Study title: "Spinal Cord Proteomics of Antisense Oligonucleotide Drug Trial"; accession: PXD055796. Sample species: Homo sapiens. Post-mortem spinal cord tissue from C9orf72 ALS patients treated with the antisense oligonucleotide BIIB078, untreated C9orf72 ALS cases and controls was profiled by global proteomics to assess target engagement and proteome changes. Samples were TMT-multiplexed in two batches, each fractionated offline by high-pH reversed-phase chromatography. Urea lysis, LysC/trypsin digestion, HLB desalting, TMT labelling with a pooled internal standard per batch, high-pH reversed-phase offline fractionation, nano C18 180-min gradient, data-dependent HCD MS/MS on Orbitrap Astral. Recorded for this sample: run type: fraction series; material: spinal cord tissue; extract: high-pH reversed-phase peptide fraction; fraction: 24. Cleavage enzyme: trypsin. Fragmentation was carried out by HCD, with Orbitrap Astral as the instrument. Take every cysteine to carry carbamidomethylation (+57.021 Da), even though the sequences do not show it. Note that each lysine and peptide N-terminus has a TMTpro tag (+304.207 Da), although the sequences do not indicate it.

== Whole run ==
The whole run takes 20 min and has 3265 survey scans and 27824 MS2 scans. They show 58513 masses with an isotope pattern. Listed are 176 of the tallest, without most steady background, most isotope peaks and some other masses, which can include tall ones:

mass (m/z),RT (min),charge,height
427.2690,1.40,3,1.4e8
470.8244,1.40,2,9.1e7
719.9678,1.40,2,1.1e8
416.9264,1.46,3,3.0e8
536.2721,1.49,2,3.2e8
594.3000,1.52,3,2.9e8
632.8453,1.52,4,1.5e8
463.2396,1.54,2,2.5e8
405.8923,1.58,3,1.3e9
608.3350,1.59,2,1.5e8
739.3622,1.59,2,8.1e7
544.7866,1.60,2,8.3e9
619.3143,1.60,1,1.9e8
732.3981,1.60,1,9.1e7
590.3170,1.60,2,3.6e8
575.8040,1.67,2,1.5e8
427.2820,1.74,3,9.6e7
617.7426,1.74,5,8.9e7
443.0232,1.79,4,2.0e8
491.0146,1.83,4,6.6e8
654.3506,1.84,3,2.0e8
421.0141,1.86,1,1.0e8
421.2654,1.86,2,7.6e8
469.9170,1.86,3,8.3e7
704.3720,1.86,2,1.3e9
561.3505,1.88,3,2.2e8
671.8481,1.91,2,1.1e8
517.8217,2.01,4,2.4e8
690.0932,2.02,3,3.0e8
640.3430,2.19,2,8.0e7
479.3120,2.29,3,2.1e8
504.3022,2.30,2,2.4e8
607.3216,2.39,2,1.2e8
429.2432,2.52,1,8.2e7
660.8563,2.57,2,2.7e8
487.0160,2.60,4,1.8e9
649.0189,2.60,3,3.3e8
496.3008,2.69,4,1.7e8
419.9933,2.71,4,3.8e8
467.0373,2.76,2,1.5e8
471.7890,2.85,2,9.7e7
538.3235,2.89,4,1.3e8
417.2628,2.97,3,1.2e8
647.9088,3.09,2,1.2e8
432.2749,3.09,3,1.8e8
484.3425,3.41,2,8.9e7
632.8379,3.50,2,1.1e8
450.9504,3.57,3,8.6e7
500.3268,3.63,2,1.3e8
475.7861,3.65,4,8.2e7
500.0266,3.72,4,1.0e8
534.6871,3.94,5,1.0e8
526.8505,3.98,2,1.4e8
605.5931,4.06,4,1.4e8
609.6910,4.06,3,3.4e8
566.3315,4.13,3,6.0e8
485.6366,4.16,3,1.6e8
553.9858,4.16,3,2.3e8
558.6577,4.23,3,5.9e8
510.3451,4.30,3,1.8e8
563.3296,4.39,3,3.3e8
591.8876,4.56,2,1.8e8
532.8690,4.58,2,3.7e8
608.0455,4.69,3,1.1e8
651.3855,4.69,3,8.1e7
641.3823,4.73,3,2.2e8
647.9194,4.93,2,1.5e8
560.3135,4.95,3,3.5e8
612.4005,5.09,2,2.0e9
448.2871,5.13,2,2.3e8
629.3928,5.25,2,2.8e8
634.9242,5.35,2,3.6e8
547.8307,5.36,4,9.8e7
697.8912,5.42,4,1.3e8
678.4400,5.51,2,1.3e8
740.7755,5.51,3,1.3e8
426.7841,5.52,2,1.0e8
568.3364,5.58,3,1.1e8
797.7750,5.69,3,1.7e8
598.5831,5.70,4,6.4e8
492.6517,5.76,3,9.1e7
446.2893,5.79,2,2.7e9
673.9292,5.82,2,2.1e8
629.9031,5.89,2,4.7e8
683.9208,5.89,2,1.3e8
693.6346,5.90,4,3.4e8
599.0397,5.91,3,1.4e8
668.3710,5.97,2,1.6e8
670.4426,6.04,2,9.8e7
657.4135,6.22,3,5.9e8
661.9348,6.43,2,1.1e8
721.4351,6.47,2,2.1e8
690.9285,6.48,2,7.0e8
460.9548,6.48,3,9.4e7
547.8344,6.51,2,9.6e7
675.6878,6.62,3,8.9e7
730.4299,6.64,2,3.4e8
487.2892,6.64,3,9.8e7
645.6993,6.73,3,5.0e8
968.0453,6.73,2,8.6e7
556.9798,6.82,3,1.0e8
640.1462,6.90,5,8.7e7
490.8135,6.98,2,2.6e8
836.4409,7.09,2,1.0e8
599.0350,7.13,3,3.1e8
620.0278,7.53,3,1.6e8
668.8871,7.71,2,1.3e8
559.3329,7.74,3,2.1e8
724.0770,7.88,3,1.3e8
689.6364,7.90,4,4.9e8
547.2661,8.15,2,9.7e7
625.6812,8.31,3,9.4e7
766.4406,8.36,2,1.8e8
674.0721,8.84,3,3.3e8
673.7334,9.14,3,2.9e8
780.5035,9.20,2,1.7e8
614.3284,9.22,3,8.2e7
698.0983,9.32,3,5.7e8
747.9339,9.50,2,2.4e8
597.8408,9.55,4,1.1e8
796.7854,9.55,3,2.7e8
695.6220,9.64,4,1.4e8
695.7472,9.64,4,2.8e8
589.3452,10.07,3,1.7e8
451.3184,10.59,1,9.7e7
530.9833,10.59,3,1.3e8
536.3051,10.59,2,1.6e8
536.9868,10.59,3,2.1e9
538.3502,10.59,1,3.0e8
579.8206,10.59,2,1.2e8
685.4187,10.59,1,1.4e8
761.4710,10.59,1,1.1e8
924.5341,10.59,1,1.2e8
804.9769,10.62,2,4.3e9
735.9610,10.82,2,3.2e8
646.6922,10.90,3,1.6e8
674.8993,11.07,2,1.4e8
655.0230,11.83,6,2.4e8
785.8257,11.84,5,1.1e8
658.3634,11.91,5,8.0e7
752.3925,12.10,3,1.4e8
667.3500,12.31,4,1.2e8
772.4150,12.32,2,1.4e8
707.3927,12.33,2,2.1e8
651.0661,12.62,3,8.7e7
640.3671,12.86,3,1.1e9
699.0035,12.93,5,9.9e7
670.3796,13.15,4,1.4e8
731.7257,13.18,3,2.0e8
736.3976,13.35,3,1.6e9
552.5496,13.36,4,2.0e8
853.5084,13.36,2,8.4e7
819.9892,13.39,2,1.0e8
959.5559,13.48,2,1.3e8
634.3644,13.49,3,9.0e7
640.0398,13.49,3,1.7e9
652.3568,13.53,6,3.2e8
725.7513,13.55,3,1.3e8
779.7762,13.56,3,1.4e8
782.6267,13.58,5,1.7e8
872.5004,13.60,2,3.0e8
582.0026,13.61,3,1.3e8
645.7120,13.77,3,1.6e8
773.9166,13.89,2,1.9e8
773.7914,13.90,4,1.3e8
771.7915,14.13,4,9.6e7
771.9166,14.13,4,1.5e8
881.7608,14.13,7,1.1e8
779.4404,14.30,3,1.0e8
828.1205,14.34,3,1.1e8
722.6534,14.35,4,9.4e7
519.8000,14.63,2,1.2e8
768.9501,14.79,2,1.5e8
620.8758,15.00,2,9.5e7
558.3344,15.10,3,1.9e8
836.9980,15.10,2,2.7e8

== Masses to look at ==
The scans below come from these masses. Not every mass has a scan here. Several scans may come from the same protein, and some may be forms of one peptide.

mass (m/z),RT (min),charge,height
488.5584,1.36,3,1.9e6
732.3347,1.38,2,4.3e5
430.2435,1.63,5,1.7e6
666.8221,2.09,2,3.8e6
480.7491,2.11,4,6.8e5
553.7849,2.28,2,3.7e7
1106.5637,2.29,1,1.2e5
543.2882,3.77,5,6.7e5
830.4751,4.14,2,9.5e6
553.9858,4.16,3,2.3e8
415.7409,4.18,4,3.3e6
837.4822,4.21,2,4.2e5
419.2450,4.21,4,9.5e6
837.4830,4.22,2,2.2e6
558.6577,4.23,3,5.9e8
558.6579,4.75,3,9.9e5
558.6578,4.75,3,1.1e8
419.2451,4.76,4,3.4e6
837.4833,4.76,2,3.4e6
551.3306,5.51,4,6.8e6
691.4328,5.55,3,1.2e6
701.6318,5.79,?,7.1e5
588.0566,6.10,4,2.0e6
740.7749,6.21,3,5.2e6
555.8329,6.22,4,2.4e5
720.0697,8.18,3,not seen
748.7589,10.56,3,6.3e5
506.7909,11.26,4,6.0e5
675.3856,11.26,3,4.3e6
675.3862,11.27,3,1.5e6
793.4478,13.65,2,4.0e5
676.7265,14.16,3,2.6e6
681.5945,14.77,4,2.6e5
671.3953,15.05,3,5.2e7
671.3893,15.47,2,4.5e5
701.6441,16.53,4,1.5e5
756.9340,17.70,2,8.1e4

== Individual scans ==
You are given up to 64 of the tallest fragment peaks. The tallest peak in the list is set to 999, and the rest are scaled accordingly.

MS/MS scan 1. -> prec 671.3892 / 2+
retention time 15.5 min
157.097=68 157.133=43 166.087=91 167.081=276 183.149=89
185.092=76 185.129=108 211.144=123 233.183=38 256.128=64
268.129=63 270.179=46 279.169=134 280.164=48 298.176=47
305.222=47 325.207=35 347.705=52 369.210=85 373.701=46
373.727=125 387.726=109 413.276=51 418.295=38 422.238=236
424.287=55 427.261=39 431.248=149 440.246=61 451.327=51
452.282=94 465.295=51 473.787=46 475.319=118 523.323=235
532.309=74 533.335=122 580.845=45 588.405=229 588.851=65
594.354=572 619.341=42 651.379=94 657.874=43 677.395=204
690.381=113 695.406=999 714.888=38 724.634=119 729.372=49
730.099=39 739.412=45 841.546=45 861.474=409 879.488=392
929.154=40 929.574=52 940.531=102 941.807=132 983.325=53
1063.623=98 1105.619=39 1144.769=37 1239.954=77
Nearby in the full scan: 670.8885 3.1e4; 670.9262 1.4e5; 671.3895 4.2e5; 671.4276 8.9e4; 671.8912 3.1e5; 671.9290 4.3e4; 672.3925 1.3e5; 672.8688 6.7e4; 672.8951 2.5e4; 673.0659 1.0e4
Best hit: FAATPSLALF
Assignment confidence: high
Source protein: Dedicator of cytokinesis protein 1 (DOCK1, Q14185)
Fragment ions:
PS-CO internal: 157.097
LA-CO internal: 157.133
y1+: 166.087
PS-H2O internal: 167.081
PS internal: 185.092
LA internal: 185.129
y2+: 279.169
PSL-H2O internal: 280.164
PSL internal: 298.176
PSLA internal: 369.210
a1+: 424.287
b1+: 452.282
b2+: 523.323
y5-H2O+: 532.309
b3+: 594.354
b4-H2O+: 677.395
b4+: 695.406
b6-H2O+: 861.474
b6+: 879.488
b8+: 1063.623

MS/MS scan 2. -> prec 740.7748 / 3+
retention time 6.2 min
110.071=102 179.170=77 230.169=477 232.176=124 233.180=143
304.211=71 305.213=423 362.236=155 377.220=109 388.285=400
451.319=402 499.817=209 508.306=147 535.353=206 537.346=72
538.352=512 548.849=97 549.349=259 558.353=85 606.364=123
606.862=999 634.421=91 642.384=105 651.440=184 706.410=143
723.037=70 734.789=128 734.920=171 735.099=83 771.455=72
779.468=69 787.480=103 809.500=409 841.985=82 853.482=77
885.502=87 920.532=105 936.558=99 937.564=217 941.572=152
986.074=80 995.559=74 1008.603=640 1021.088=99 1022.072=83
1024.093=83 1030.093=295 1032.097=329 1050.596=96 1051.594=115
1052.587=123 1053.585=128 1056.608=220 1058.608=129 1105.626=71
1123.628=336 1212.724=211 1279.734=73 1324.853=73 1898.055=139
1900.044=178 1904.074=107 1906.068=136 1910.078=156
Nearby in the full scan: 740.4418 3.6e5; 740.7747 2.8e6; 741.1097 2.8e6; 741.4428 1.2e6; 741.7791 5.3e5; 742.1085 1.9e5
Best hit: GFKGVDAQGTLSK
Assignment confidence: high
Source protein: Myelin basic protein (MBP, P02686)
Fragment ions:
cleaved tag: 305.213
b1+: 362.236
y1+: 451.319
b4++: 499.817
y2+: 538.352
b5++: 549.349
b6++: 606.862
y3-NH3+: 634.421
b7++: 642.384
y3+: 651.440
b8++: 706.410
b9++: 734.920
precursor-NH3+++: 735.099
y5+: 809.500
b11++: 841.985
b12++: 885.502
y6-NH3+: 920.532
y6+: 937.564
y7+: 1008.603
y8-H2O+: 1105.626
y8+: 1123.628
b6+: 1212.724
y10+: 1279.734

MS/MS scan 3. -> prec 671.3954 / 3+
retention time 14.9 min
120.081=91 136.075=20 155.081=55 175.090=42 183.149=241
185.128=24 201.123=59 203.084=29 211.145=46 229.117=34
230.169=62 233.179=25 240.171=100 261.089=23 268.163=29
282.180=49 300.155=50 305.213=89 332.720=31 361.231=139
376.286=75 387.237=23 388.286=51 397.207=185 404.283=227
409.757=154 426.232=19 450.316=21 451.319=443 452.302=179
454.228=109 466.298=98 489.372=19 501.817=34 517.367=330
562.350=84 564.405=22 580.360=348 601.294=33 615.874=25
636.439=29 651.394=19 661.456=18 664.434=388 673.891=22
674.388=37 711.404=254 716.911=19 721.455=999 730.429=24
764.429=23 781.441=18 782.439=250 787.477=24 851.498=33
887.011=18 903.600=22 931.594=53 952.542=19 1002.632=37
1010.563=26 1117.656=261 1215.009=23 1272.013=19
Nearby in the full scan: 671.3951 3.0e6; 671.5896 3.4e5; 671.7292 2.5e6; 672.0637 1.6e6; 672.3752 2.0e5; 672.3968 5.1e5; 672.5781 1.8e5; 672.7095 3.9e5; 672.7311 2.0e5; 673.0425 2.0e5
Best hit: VLFGPIADIAMEK
Assignment confidence: high
Source protein: Tight junction protein 2 (TJP2, Q9UDY2)
Fragment ions:
imm. F: 120.081
GP internal: 155.081
AM-CO internal: 175.090
PI-CO internal: 183.149
IA internal: 185.128
DI-CO internal: 201.123
AM internal: 203.084
PI internal: 211.145
DI internal: 229.117
ME internal: 261.089
GPI internal: 268.163
PIA internal: 282.180
IAD internal: 300.155
cleaved tag: 305.213
a1+: 376.286
PIAD internal: 397.207
b1+: 404.283
y1+: 451.319
a2+: 489.372
b2+: 517.367
y2-H2O+: 562.350
y2+: 580.360
a3+: 636.439
b3+: 664.434
y3+: 711.404
b4+: 721.455
y4-H2O+: 764.429
y4+: 782.439
a6+: 903.600
b6+: 931.594
b7+: 1002.632
b8+: 1117.656

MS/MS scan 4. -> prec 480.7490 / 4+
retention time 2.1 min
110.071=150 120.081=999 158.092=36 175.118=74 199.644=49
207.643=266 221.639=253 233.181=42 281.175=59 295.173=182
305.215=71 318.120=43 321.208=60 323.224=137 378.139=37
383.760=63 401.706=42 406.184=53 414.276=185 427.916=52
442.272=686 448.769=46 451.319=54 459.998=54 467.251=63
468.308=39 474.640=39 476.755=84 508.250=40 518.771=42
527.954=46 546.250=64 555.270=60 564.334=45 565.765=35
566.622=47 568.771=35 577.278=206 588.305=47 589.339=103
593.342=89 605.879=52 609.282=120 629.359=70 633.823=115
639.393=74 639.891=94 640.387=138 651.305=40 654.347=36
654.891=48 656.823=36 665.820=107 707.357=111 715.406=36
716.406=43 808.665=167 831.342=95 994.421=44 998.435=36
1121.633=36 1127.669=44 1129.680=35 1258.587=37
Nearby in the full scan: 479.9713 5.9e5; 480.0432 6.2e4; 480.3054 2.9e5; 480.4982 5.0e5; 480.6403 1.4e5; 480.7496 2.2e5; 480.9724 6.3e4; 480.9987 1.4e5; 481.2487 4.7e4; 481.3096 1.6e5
Best hit: no peptide assigned

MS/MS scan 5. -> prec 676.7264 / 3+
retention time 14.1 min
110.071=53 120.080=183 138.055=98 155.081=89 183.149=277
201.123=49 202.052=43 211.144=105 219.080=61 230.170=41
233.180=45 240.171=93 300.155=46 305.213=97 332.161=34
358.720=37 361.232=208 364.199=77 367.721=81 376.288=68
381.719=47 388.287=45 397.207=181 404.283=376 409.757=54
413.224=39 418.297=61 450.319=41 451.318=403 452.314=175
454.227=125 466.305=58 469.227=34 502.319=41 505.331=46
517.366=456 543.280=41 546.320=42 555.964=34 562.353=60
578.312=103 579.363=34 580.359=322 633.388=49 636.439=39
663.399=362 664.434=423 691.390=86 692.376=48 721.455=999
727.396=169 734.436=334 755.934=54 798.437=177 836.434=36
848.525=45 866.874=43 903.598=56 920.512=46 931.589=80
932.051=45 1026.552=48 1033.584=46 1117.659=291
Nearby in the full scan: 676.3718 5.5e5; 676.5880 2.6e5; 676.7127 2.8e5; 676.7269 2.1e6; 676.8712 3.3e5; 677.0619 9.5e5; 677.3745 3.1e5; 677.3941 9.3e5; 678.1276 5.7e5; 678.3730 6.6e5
Relative to scan 3, this peptide measures about 15.99 Da heavier. Recurring here: scan 3's b1+, b2+, b3+, b4+, b6+, b8+, y1+ and y2+. Shifted by that mass: scan 3's y3+ to 727.396, y4+ to 798.437.
Best hit: VLFGPIADIAM[Oxidation]EK
Assignment confidence: high
Source protein: Tight junction protein 2 (TJP2, Q9UDY2)
Fragment ions:
imm. F: 120.080
GP internal: 155.081
PI-CO internal: 183.149
PI internal: 211.144
AM[Oxidation] internal: 219.080
IAD internal: 300.155
cleaved tag: 305.213
IAM[Oxidation] internal: 332.161
y3++: 364.199
a1+: 376.288
PIAD internal: 397.207
b1+: 404.283
y1+: 451.318
b2+: 517.366
y2-H2O+: 562.353
y2+: 580.359
a3+: 636.439
y3-CH4SO+: 663.399
b3+: 664.434
b4+: 721.455
y3+: 727.396
y4-CH4SO+: 734.436
y4+: 798.437
a6+: 903.598
b6+: 931.589
y6+: 1026.552
y7-CH4SO+: 1033.584
b8+: 1117.659

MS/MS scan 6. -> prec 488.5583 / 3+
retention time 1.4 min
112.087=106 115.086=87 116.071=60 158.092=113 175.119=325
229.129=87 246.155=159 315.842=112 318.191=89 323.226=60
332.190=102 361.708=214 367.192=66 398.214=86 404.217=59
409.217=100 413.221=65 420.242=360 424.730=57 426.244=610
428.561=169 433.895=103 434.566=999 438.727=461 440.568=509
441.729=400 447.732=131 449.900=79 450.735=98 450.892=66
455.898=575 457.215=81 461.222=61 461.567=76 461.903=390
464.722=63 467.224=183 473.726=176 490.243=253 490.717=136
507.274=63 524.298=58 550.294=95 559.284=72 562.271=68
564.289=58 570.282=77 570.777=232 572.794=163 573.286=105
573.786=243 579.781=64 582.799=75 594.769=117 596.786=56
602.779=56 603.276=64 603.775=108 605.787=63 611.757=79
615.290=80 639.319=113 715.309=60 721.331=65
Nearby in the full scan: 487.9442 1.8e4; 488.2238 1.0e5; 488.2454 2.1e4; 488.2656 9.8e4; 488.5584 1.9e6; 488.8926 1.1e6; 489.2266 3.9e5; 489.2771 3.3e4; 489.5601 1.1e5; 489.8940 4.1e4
Best hit: DSRSGS[Phospho]PM[Oxidation]AR
Assignment confidence: fairly high
Runners-up: DSRSGS[Phospho]P[Oxidation]MAR, very low
Same sequence; the site is what is uncertain.
Source protein: Myelin basic protein (MBP, P02686)
Fragment ions, assuming the first:
imm. R-NH3: 112.087
y1-NH3+: 158.092
y1+: 175.119
y2-NH3+: 229.129
y2+: 246.155
b3++: 332.190
b4-NH3++: 367.192
b5++: 404.217
b1+: 420.242
y4-CH4SO+: 426.244
b6-H3PO4++: 438.727
precursor-H3PO4+++: 455.898
precursor-CH4SO+++: 467.224
y9-H3PO4++: 473.726
y4+: 490.243
b2+: 507.274

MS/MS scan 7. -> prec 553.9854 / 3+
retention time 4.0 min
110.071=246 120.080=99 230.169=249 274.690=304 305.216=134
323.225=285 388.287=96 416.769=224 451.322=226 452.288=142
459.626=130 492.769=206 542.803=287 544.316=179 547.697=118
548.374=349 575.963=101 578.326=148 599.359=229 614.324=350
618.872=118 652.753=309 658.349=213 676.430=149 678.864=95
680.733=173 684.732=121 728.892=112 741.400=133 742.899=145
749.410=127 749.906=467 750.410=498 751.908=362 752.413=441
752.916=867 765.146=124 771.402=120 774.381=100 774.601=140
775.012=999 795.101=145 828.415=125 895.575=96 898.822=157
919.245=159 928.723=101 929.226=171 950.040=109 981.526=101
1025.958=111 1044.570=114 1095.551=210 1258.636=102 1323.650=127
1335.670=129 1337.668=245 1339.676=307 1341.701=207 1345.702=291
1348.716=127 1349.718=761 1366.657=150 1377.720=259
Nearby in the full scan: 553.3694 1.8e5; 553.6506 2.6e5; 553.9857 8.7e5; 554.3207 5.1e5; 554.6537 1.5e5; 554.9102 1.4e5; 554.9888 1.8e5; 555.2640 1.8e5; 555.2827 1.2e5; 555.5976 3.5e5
Best hit: FFGGDRGAPK
Assignment confidence: high
Source protein: Myelin basic protein (MBP, P02686)
Fragment ions:
imm. F: 120.080
y2++: 274.690
cleaved tag: 305.216
y5++: 416.769
y1+: 451.322
b1+: 452.288
b6++: 492.769
y2+: 548.374
b2+: 599.359
y4+: 676.430
b5+: 828.415
y8-NH3+: 1044.570
b8-NH3+: 1095.551

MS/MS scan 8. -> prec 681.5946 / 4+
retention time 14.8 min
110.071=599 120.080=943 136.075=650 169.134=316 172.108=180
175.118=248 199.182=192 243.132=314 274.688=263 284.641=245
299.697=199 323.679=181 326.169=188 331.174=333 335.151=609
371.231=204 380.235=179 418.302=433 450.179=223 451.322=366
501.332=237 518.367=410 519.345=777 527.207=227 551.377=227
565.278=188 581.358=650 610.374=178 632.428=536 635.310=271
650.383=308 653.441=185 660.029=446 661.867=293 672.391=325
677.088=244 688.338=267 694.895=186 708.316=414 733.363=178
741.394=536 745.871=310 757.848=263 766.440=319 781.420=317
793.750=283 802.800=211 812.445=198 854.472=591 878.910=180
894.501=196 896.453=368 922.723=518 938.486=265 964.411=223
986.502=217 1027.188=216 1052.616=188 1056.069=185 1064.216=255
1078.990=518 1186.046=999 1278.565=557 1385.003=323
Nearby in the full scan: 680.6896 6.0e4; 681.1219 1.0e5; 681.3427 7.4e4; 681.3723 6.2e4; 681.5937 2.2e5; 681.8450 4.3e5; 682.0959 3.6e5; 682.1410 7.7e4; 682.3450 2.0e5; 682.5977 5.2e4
Best hit: LYCLIEIVHSDLFTQHDCR
Assignment confidence: high
Source protein: Dedicator of cytokinesis protein 1 (DOCK1, Q14185)
Fragment ions:
imm. H: 110.071
imm. F: 120.080
imm. Y: 136.075
y1+: 175.118
y2+: 335.151
b1+: 418.302
y3+: 450.179
b2+: 581.358
precursor-H2O++++: 677.088
y11++: 708.316
b3+: 741.394
y12++: 757.848
b4+: 854.472
y14++: 878.910
y10+: 1278.565

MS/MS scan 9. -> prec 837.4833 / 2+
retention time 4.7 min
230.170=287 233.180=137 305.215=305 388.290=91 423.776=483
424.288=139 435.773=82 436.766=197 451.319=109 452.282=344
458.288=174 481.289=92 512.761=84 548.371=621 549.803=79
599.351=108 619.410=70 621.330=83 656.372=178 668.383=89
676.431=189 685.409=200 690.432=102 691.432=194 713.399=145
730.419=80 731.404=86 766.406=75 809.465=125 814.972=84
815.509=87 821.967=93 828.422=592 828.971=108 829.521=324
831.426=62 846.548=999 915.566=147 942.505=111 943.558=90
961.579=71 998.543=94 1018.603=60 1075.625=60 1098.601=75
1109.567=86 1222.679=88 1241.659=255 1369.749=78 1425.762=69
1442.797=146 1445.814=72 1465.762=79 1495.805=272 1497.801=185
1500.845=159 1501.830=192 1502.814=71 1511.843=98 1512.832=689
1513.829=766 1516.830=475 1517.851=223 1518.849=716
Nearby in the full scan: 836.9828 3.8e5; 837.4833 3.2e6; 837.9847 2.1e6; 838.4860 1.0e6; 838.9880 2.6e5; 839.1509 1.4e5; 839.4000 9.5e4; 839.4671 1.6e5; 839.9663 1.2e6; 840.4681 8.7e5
Relative to scan 7, the neutral mass is about 14.02 Da heavier. Recurring here: scan 7's b1+, b2+, b5+, y1+, y2+ and y4+. Moved by the same mass, divided by the ion's charge: that scan's y5++ to 423.776.
Best hit: FFGGDR[Methyl]GAPK
Assignment confidence: fairly high
Source protein: Myelin basic protein (MBP, P02686)
Fragment ions:
cleaved tag: 305.215
y5++: 423.776
a1+: 424.288
y1+: 451.319
b1+: 452.282
y6++: 481.289
y2+: 548.371
b2+: 599.351
y3+: 619.410
b3+: 656.372
y4+: 676.431
b4+: 713.399
b5+: 828.422
precursor-NH3++: 828.971
y5-NH3+: 829.521
y5+: 846.548
y6-H2O+: 943.558
y6+: 961.579
b6+: 998.543
y7+: 1018.603
y8+: 1075.625
b8-NH3+: 1109.567
y9+: 1222.679

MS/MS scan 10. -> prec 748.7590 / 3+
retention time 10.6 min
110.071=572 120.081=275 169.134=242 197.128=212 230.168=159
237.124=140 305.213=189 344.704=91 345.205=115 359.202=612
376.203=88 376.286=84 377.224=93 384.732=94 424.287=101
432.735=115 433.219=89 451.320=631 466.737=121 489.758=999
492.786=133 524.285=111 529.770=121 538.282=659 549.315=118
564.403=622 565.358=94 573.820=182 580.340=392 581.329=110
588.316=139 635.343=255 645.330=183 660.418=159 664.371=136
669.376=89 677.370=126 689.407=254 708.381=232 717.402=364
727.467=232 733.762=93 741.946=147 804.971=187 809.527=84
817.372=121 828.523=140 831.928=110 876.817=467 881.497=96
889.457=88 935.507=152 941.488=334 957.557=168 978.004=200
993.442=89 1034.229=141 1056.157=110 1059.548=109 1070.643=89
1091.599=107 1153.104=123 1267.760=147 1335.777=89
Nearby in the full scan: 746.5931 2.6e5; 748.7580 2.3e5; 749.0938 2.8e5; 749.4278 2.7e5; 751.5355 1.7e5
Best hit: FQHFNPVLETYIK
Assignment confidence: high
Source protein: Dedicator of cytokinesis protein 1 (DOCK1, Q14185)
Fragment ions:
imm. H: 110.071
imm. F: 120.081
PV-CO internal: 169.134
PV internal: 197.128
cleaved tag: 305.213
b3++: 359.202
a1+: 424.287
b4++: 432.735
y1+: 451.320
b5++: 489.758
b6-NH3++: 529.770
b6++: 538.282
y2+: 564.403
b2+: 580.340
a3+: 689.407
b3+: 717.402
y3+: 727.467
y4+: 828.523
b11-H2O++: 831.928
y5+: 957.557
y6+: 1070.643

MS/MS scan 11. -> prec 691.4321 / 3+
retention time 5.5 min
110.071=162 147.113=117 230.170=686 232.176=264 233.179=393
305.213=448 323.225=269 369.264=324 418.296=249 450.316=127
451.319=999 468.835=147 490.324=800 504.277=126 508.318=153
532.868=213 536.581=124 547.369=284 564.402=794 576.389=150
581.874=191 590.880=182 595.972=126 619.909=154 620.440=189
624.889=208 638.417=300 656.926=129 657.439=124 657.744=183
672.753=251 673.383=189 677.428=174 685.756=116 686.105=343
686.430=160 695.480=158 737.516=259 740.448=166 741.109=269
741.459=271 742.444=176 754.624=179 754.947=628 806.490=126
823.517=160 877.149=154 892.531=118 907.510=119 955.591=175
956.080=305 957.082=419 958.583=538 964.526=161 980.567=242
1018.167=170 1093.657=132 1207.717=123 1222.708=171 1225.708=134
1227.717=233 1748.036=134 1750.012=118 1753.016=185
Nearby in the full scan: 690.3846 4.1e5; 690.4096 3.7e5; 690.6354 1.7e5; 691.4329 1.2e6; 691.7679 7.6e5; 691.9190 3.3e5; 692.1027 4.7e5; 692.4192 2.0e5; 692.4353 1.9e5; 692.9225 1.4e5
Best hit: KLELSSNQIK
Assignment confidence: high
Source protein: Toll-like receptor 3 (TLR3, O15455)
Fragment ions:
cleaved tag: 305.213
b1++: 369.264
y1+: 451.319
b3++: 490.324
y2-NH3+: 547.369
y2+: 564.402
b5-NH3++: 581.874
b6-H2O++: 624.889
precursor-NH3+++: 685.756
b1+: 737.516
b8++: 754.947
y6+: 980.567
y7+: 1093.657
y8+: 1222.708

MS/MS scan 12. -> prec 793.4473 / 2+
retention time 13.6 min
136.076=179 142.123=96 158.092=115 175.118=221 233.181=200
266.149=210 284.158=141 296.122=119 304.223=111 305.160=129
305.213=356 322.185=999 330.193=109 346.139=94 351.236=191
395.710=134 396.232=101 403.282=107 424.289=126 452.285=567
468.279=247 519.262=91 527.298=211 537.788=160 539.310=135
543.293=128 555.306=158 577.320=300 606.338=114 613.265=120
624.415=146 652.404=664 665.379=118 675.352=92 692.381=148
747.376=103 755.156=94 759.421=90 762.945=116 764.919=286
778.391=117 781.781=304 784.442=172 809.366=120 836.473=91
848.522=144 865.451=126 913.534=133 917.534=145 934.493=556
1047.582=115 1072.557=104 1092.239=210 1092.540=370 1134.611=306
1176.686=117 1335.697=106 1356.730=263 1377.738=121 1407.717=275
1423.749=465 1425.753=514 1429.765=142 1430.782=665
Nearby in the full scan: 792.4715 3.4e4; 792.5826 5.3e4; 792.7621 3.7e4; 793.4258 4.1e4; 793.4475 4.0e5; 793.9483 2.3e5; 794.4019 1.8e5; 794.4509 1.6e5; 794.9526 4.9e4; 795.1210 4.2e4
Best hit: FSLPVSLSEFR
Assignment confidence: high
Source protein: GATOR1 complex protein NPRL3 (NPRL3, Q12980)
Fragment ions:
y1-NH3+: 158.092
y1+: 175.118
PVS-H2O internal: 266.149
PVS internal: 284.158
y2-NH3+: 305.160
cleaved tag: 305.213
y2+: 322.185
a1+: 424.289
b1+: 452.285
b2+: 539.310
b3+: 652.404
precursor-H2O++: 784.442
b5+: 848.522
b6-H2O+: 917.534
y8+: 934.493
y9+: 1047.582
y10+: 1134.611

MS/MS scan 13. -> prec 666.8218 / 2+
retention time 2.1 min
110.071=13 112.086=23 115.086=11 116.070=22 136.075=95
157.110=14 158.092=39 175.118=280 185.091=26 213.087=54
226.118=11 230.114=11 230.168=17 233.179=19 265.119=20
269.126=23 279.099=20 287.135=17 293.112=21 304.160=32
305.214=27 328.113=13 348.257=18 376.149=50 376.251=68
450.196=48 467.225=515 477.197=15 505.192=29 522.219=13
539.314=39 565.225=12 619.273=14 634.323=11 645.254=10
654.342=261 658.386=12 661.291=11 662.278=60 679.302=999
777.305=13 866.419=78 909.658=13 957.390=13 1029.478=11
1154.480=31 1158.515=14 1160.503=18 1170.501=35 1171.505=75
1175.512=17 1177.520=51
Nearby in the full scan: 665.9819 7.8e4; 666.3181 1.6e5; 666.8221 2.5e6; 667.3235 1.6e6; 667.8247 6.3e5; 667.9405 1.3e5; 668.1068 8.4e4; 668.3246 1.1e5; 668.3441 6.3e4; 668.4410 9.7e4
Best hit: AYDPDYER
Assignment confidence: high
Source protein: Tight junction protein 2 (TJP2, Q9UDY2)
Fragment ions:
imm. R-NH3: 112.086
imm. Y: 136.075
y1-NH3+: 158.092
y1+: 175.118
DP-CO internal: 185.091
DP internal: 213.087
YE-CO internal: 265.119
YD internal: 279.099
y2-NH3+: 287.135
YE internal: 293.112
y2+: 304.160
cleaved tag: 305.214
DPD internal: 328.113
a1+: 348.257
YDP internal: 376.149
b1+: 376.251
y3-NH3+: 450.196
y3+: 467.225
PDYE internal: 505.192
b2+: 539.314
y4-NH3+: 565.225
b3+: 654.342
y5-H2O+: 661.291
y5-NH3+: 662.278
y5+: 679.302
y6-NH3+: 777.305
b5+: 866.419
y7+: 957.390
b6+: 1029.478
b7+: 1158.515

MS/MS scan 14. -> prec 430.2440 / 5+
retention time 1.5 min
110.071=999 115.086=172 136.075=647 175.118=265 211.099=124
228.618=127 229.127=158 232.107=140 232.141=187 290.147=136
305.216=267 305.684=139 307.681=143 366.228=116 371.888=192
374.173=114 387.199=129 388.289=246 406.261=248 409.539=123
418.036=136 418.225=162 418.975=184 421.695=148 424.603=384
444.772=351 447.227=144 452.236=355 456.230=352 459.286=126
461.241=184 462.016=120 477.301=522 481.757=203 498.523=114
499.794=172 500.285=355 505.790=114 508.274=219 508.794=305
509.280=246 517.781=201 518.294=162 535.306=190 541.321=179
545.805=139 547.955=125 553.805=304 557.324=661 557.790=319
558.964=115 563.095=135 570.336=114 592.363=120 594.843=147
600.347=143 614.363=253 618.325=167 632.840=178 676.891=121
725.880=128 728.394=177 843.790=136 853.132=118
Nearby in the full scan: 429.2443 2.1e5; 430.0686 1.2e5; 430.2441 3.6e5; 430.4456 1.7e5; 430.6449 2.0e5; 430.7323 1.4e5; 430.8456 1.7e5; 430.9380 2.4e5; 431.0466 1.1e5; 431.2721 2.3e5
Best hit: TAHYGSLPQKSHGR
Assignment confidence: high
Source protein: Myelin basic protein (MBP, P02686)
Fragment ions:
imm. H: 110.071
imm. Y: 136.075
y1+: 175.118
y4++: 228.618
y2+: 232.141
cleaved tag: 305.216
b3++: 307.681
y7+++: 371.888
b1+: 406.261
y5++: 444.772
b6-H2O++: 452.236
y4+: 456.230
b2-H2O+: 459.286
b6++: 461.241
b2+: 477.301
y6-H2O++: 499.794
y6-NH3++: 500.285
y6++: 508.794
b7++: 517.781
y7++: 557.324
b3+: 614.363
y10-H2O++: 676.891

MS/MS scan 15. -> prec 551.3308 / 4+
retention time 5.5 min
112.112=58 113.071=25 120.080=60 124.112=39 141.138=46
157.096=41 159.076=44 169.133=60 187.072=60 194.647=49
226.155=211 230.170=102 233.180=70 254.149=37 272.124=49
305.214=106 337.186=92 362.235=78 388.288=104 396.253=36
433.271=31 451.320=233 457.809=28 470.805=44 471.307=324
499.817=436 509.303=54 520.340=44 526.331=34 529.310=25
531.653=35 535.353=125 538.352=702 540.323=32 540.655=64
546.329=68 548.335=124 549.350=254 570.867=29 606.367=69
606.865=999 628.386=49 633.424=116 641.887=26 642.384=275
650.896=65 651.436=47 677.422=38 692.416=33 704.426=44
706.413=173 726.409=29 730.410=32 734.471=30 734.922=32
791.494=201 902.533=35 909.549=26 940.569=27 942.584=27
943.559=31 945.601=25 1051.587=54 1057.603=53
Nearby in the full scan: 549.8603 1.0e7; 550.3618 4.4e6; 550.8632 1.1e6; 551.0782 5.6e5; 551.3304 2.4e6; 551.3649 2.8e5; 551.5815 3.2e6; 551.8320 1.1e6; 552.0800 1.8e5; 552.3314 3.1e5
Best hit: no confident match

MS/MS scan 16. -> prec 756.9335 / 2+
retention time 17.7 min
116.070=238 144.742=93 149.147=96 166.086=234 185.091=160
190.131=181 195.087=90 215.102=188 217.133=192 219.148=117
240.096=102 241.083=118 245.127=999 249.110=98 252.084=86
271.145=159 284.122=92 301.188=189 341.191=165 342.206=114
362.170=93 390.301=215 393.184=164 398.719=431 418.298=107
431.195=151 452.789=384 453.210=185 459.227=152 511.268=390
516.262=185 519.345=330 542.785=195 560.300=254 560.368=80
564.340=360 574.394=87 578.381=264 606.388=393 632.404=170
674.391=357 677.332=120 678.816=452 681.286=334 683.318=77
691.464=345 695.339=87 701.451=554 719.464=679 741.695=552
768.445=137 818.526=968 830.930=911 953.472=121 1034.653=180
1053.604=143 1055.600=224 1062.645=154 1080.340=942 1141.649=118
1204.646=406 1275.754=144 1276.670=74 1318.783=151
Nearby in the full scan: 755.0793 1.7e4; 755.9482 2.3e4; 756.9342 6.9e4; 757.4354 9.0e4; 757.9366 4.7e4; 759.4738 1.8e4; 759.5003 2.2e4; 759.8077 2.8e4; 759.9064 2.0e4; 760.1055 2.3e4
Best hit: LTSLVPFVDAF
Assignment confidence: high
Source protein: Eukaryotic translation initiation factor 3 subunit A (EIF3A, Q14152)
Fragment ions:
y1+: 166.086
FVD internal: 362.170
a1+: 390.301
b1+: 418.298
b2+: 519.345
a3+: 578.381
b3+: 606.388
y6-H2O+: 677.332
a4+: 691.464
y6+: 695.339
b4-H2O+: 701.451
b4+: 719.464
b5+: 818.526
a7+: 1034.653
b7+: 1062.645

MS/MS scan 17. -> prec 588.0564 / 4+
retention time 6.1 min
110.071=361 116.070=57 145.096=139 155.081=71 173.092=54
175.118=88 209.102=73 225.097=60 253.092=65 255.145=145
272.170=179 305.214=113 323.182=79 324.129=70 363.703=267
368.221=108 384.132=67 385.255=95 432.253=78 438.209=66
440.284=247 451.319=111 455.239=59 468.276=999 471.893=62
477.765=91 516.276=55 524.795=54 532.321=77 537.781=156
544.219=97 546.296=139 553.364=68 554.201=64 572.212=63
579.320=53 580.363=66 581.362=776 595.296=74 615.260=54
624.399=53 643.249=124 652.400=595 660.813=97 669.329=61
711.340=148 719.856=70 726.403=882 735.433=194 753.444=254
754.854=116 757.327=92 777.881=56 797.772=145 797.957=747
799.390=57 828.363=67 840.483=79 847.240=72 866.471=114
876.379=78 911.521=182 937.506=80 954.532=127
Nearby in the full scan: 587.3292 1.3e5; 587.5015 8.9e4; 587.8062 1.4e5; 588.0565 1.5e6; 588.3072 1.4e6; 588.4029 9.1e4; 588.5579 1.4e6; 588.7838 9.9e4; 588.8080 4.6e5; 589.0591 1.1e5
Best hit: YLATASTMDHAR[Deamidated]HGFLPR
Assignment confidence: fairly high
Source protein: Myelin basic protein (MBP, P02686)
Fragment ions:
imm. H: 110.071
AT-CO internal: 145.096
AT-H2O internal: 155.081
AT internal: 173.092
y1+: 175.118
HA internal: 209.102
DH-CO internal: 225.097
DH internal: 253.092
y2-NH3+: 255.145
y2+: 272.170
cleaved tag: 305.214
DHA internal: 324.129
y6++: 363.703
MDH internal: 384.132
y3+: 385.255
a1+: 440.284
HGFL internal: 455.239
b1+: 468.276
y8++: 477.765
y4+: 532.321
y9-NH3++: 537.781
y9++: 546.296
a2+: 553.364
b2+: 581.362
y10-NH3++: 595.296
a3+: 624.399
b3+: 652.400
y11-NH3++: 660.813
y11++: 669.329
y12-NH3++: 711.340
y12++: 719.856
y6+: 726.403
b4-H2O+: 735.433
b4+: 753.444
y13-NH3++: 754.854
y7-NH3+: 866.471
b6+: 911.521
y8-NH3+: 937.506
y8+: 954.532

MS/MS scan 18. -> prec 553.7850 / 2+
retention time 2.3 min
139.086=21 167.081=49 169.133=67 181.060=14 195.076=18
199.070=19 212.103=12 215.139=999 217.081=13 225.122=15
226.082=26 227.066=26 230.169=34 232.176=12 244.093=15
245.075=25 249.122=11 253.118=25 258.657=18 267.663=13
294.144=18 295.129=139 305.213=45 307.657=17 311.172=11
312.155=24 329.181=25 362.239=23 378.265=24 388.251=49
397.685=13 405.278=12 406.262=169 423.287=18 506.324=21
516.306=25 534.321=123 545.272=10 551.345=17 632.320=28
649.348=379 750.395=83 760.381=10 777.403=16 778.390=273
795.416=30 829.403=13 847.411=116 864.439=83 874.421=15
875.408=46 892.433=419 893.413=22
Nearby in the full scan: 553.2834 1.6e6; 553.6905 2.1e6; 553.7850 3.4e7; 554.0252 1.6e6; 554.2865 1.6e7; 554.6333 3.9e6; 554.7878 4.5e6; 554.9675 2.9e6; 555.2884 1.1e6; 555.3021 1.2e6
Best hit: TQDENPV
Assignment confidence: fairly high
Source protein: Myelin basic protein (MBP, P02686)
Fragment ions:
NP internal: 212.103
y2+: 215.139
DE-CO internal: 217.081
DE-H2O internal: 227.066
QD internal: 244.093
DE internal: 245.075
cleaved tag: 305.213
y3-H2O+: 311.172
y3-NH3+: 312.155
y3+: 329.181
a1+: 378.265
b1+: 406.262
a2+: 506.324
b2-H2O+: 516.306
b2+: 534.321
precursor-NH3++: 545.272
b3-NH3+: 632.320
b3+: 649.348
a4+: 750.395
b4-H2O+: 760.381
b4+: 778.390
a5+: 864.439
b5-H2O+: 874.421
b5-NH3+: 875.408
b5+: 892.433

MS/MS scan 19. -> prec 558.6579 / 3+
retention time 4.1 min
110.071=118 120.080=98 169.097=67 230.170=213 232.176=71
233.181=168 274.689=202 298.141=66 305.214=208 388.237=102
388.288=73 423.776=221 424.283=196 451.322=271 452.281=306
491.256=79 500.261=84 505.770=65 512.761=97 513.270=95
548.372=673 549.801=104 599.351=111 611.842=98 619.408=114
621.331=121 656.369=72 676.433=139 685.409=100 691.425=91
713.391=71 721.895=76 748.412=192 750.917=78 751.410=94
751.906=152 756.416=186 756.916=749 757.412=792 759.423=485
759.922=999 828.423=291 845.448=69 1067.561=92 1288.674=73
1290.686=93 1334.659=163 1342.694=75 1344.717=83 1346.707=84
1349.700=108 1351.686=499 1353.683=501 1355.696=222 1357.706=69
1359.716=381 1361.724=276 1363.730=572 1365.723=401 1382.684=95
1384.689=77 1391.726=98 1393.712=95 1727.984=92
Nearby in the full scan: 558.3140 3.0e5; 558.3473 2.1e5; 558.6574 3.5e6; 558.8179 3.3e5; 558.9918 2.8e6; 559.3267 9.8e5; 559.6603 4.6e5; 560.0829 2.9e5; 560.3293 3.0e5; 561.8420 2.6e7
Same neutral mass as scan 9, in a different charge state. The peaks in common include that scan's b3+, b4+, b5+, y1+, y2+, y3+, y4+ and y5++.
Best hit: FFGGDR[Methyl]GAPK
Assignment confidence: fairly high
Source protein: Myelin basic protein (MBP, P02686)
Fragment ions:
imm. F: 120.080
y2++: 274.689
cleaved tag: 305.214
y5++: 423.776
a1+: 424.283
y1+: 451.322
b1+: 452.281
b6-NH3++: 491.256
y2+: 548.372
b2+: 599.351
y9++: 611.842
y3+: 619.408
b3+: 656.369
y4+: 676.433
b4+: 713.391
b5+: 828.423

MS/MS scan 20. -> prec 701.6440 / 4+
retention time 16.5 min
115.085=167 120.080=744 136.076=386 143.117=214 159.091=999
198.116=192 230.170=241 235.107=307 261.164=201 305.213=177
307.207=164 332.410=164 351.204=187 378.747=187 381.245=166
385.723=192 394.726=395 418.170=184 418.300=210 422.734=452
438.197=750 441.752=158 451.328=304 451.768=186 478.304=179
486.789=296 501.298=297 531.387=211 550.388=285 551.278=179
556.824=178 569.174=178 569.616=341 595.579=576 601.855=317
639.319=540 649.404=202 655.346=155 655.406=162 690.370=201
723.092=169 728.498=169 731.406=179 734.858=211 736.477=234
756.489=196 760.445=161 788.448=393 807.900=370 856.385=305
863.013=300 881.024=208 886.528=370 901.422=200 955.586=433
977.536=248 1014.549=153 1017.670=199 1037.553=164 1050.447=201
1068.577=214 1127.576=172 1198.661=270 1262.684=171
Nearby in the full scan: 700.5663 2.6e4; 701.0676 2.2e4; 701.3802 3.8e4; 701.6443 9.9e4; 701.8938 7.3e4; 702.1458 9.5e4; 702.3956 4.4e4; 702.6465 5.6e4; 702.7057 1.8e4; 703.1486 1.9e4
Best hit: LPDSALAGLAYSNLVYDWVK
Assignment confidence: fairly high
Source protein: Protein-cysteine N-palmitoyltransferase HHAT-like protein (HHATL, Q9HCP6)
Fragment ions:
imm. Y: 136.076
imm. W: 159.091
cleaved tag: 305.213
b1+: 418.300
y1+: 451.328
y2+: 550.388
y3+: 736.477
b5+: 788.448
y5+: 1014.549

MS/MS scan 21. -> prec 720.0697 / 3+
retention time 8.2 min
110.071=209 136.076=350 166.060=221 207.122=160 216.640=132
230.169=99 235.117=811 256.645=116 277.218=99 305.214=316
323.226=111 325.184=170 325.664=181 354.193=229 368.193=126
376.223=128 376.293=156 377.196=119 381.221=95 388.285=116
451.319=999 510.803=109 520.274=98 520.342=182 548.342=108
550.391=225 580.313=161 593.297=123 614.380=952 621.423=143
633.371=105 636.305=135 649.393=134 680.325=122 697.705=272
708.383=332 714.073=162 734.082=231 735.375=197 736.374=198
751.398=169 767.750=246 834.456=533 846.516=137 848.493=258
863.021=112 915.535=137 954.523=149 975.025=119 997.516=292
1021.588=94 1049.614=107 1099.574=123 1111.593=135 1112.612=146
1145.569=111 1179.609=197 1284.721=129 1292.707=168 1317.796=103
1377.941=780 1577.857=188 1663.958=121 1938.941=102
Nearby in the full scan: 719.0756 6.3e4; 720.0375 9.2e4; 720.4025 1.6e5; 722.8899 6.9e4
Best hit: CGNVVYISIPHYK
Assignment confidence: high
Source protein: La-related protein 7 (LARP7, Q4G0J3)
Fragment ions:
imm. H: 110.071
imm. Y: 136.076
cleaved tag: 305.214
y3++: 376.223
y1+: 451.319
y2+: 614.380
b3+: 636.305
precursor-H2O+++: 714.073
b4+: 735.375
y4+: 848.493
b6+: 997.516
b8-H2O+: 1179.609
b9-H2O+: 1292.707

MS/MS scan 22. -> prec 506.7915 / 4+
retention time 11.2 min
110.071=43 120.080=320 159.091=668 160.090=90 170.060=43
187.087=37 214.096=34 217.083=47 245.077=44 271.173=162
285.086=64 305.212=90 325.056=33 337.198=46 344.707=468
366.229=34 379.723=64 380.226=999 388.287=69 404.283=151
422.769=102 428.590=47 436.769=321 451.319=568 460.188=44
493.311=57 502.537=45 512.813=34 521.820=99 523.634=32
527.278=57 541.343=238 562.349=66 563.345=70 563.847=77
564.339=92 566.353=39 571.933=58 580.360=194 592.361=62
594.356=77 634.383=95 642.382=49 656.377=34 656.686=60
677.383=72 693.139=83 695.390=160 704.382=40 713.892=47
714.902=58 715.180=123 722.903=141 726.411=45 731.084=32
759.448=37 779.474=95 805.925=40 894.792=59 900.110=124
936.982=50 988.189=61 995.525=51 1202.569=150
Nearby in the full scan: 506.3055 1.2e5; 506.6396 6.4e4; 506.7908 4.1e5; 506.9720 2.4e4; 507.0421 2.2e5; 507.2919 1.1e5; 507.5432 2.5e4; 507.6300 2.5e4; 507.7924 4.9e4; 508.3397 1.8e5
Best hit: VHFALLGTWDEK
Assignment confidence: high
Source protein: Oxysterol-binding protein 1 (OSBP, P22059)
Fragment ions:
imm. H: 110.071
imm. F: 120.080
imm. W: 159.091
DE-CO internal: 217.083
DE internal: 245.077
b2++: 271.173
cleaved tag: 305.212
b3++: 344.707
b4++: 380.226
b1+: 404.283
b5++: 436.769
y1+: 451.319
b6++: 493.311
precursor-NH3++++: 502.537
b7-H2O++: 512.813
b7++: 521.820
b2+: 541.343
y2-H2O+: 562.349
y2-NH3+: 563.345
y2+: 580.360
b9-H2O++: 656.377
y3-H2O+: 677.383
y3+: 695.390
b10-H2O++: 713.892
b10++: 722.903
b4+: 759.448

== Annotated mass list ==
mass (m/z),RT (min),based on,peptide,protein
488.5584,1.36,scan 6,DSRSGS[Phospho]PM[Oxidation]AR (site uncertain),MBP
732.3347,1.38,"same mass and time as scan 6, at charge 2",DSRSGS[Phospho]PM[Oxidation]AR (site uncertain),MBP
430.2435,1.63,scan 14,TAHYGSLPQKSHGR,MBP
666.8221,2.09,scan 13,AYDPDYER,TJP2
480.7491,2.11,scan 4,no label,-
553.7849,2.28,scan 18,TQDENPV,MBP
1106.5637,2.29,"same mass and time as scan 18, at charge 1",TQDENPV,MBP
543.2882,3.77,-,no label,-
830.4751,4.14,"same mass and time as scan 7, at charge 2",FFGGDRGAPK,MBP
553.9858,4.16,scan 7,FFGGDRGAPK,MBP
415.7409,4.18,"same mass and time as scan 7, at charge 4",FFGGDRGAPK,MBP
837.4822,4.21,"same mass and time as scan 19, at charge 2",FFGGDR[Methyl]GAPK,MBP
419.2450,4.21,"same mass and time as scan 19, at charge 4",FFGGDR[Methyl]GAPK,MBP
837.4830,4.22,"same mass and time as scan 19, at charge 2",FFGGDR[Methyl]GAPK,MBP
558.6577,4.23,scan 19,FFGGDR[Methyl]GAPK,MBP
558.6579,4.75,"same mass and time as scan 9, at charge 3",FFGGDR[Methyl]GAPK,MBP
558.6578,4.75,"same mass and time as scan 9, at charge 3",FFGGDR[Methyl]GAPK,MBP
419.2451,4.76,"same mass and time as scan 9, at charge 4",FFGGDR[Methyl]GAPK,MBP
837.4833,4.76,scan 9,FFGGDR[Methyl]GAPK,MBP
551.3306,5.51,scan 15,no label,-
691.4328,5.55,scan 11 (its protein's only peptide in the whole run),KLELSSNQIK,TLR3 (rests on one peptide)
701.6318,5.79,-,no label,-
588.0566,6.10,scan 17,YLATASTMDHAR[Deamidated]HGFLPR,MBP
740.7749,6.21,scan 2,GFKGVDAQGTLSK,MBP
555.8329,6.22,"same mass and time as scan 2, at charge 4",GFKGVDAQGTLSK,MBP
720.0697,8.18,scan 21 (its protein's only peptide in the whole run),CGNVVYISIPHYK,LARP7 (rests on one peptide)
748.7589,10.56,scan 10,FQHFNPVLETYIK,DOCK1
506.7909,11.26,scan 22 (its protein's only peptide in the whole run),VHFALLGTWDEK,OSBP (rests on one peptide)
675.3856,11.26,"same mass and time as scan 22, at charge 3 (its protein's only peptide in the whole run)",VHFALLGTWDEK,OSBP (rests on one peptide)
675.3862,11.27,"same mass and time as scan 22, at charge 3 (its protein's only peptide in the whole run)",VHFALLGTWDEK,OSBP (rests on one peptide)
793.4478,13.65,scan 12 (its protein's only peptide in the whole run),FSLPVSLSEFR,NPRL3 (rests on one peptide)
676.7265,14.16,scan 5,VLFGPIADIAM[Oxidation]EK,TJP2
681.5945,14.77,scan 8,LYCLIEIVHSDLFTQHDCR,DOCK1
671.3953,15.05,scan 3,VLFGPIADIAMEK,TJP2
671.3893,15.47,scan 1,FAATPSLALF,DOCK1
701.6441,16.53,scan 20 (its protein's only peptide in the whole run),LPDSALAGLAYSNLVYDWVK,HHATL (rests on one peptide)
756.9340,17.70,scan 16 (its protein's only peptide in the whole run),LTSLVPFVDAF,EIF3A (rests on one peptide)

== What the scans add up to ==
- Scans 1, 8 and 10: 3 peptides of Dedicator of cytokinesis protein 1 (DOCK1, Q14185). These scans cover residues 217-226, 691-703 and 838-856 of its 1865 residues.
- Scans 2, 6, 7, 9, 14, 17, 18 and 19: 6 peptides of Myelin basic protein (MBP, P02686). These scans cover residues 148-165, 178-187, 200-220, 274-286 and 294-303 of its 304 residues.
- Scans 3, 5 and 13: 2 peptides of Tight junction protein 2 (TJP2, Q9UDY2). These scans cover residues 256-263 and 734-746 of its 1190 residues.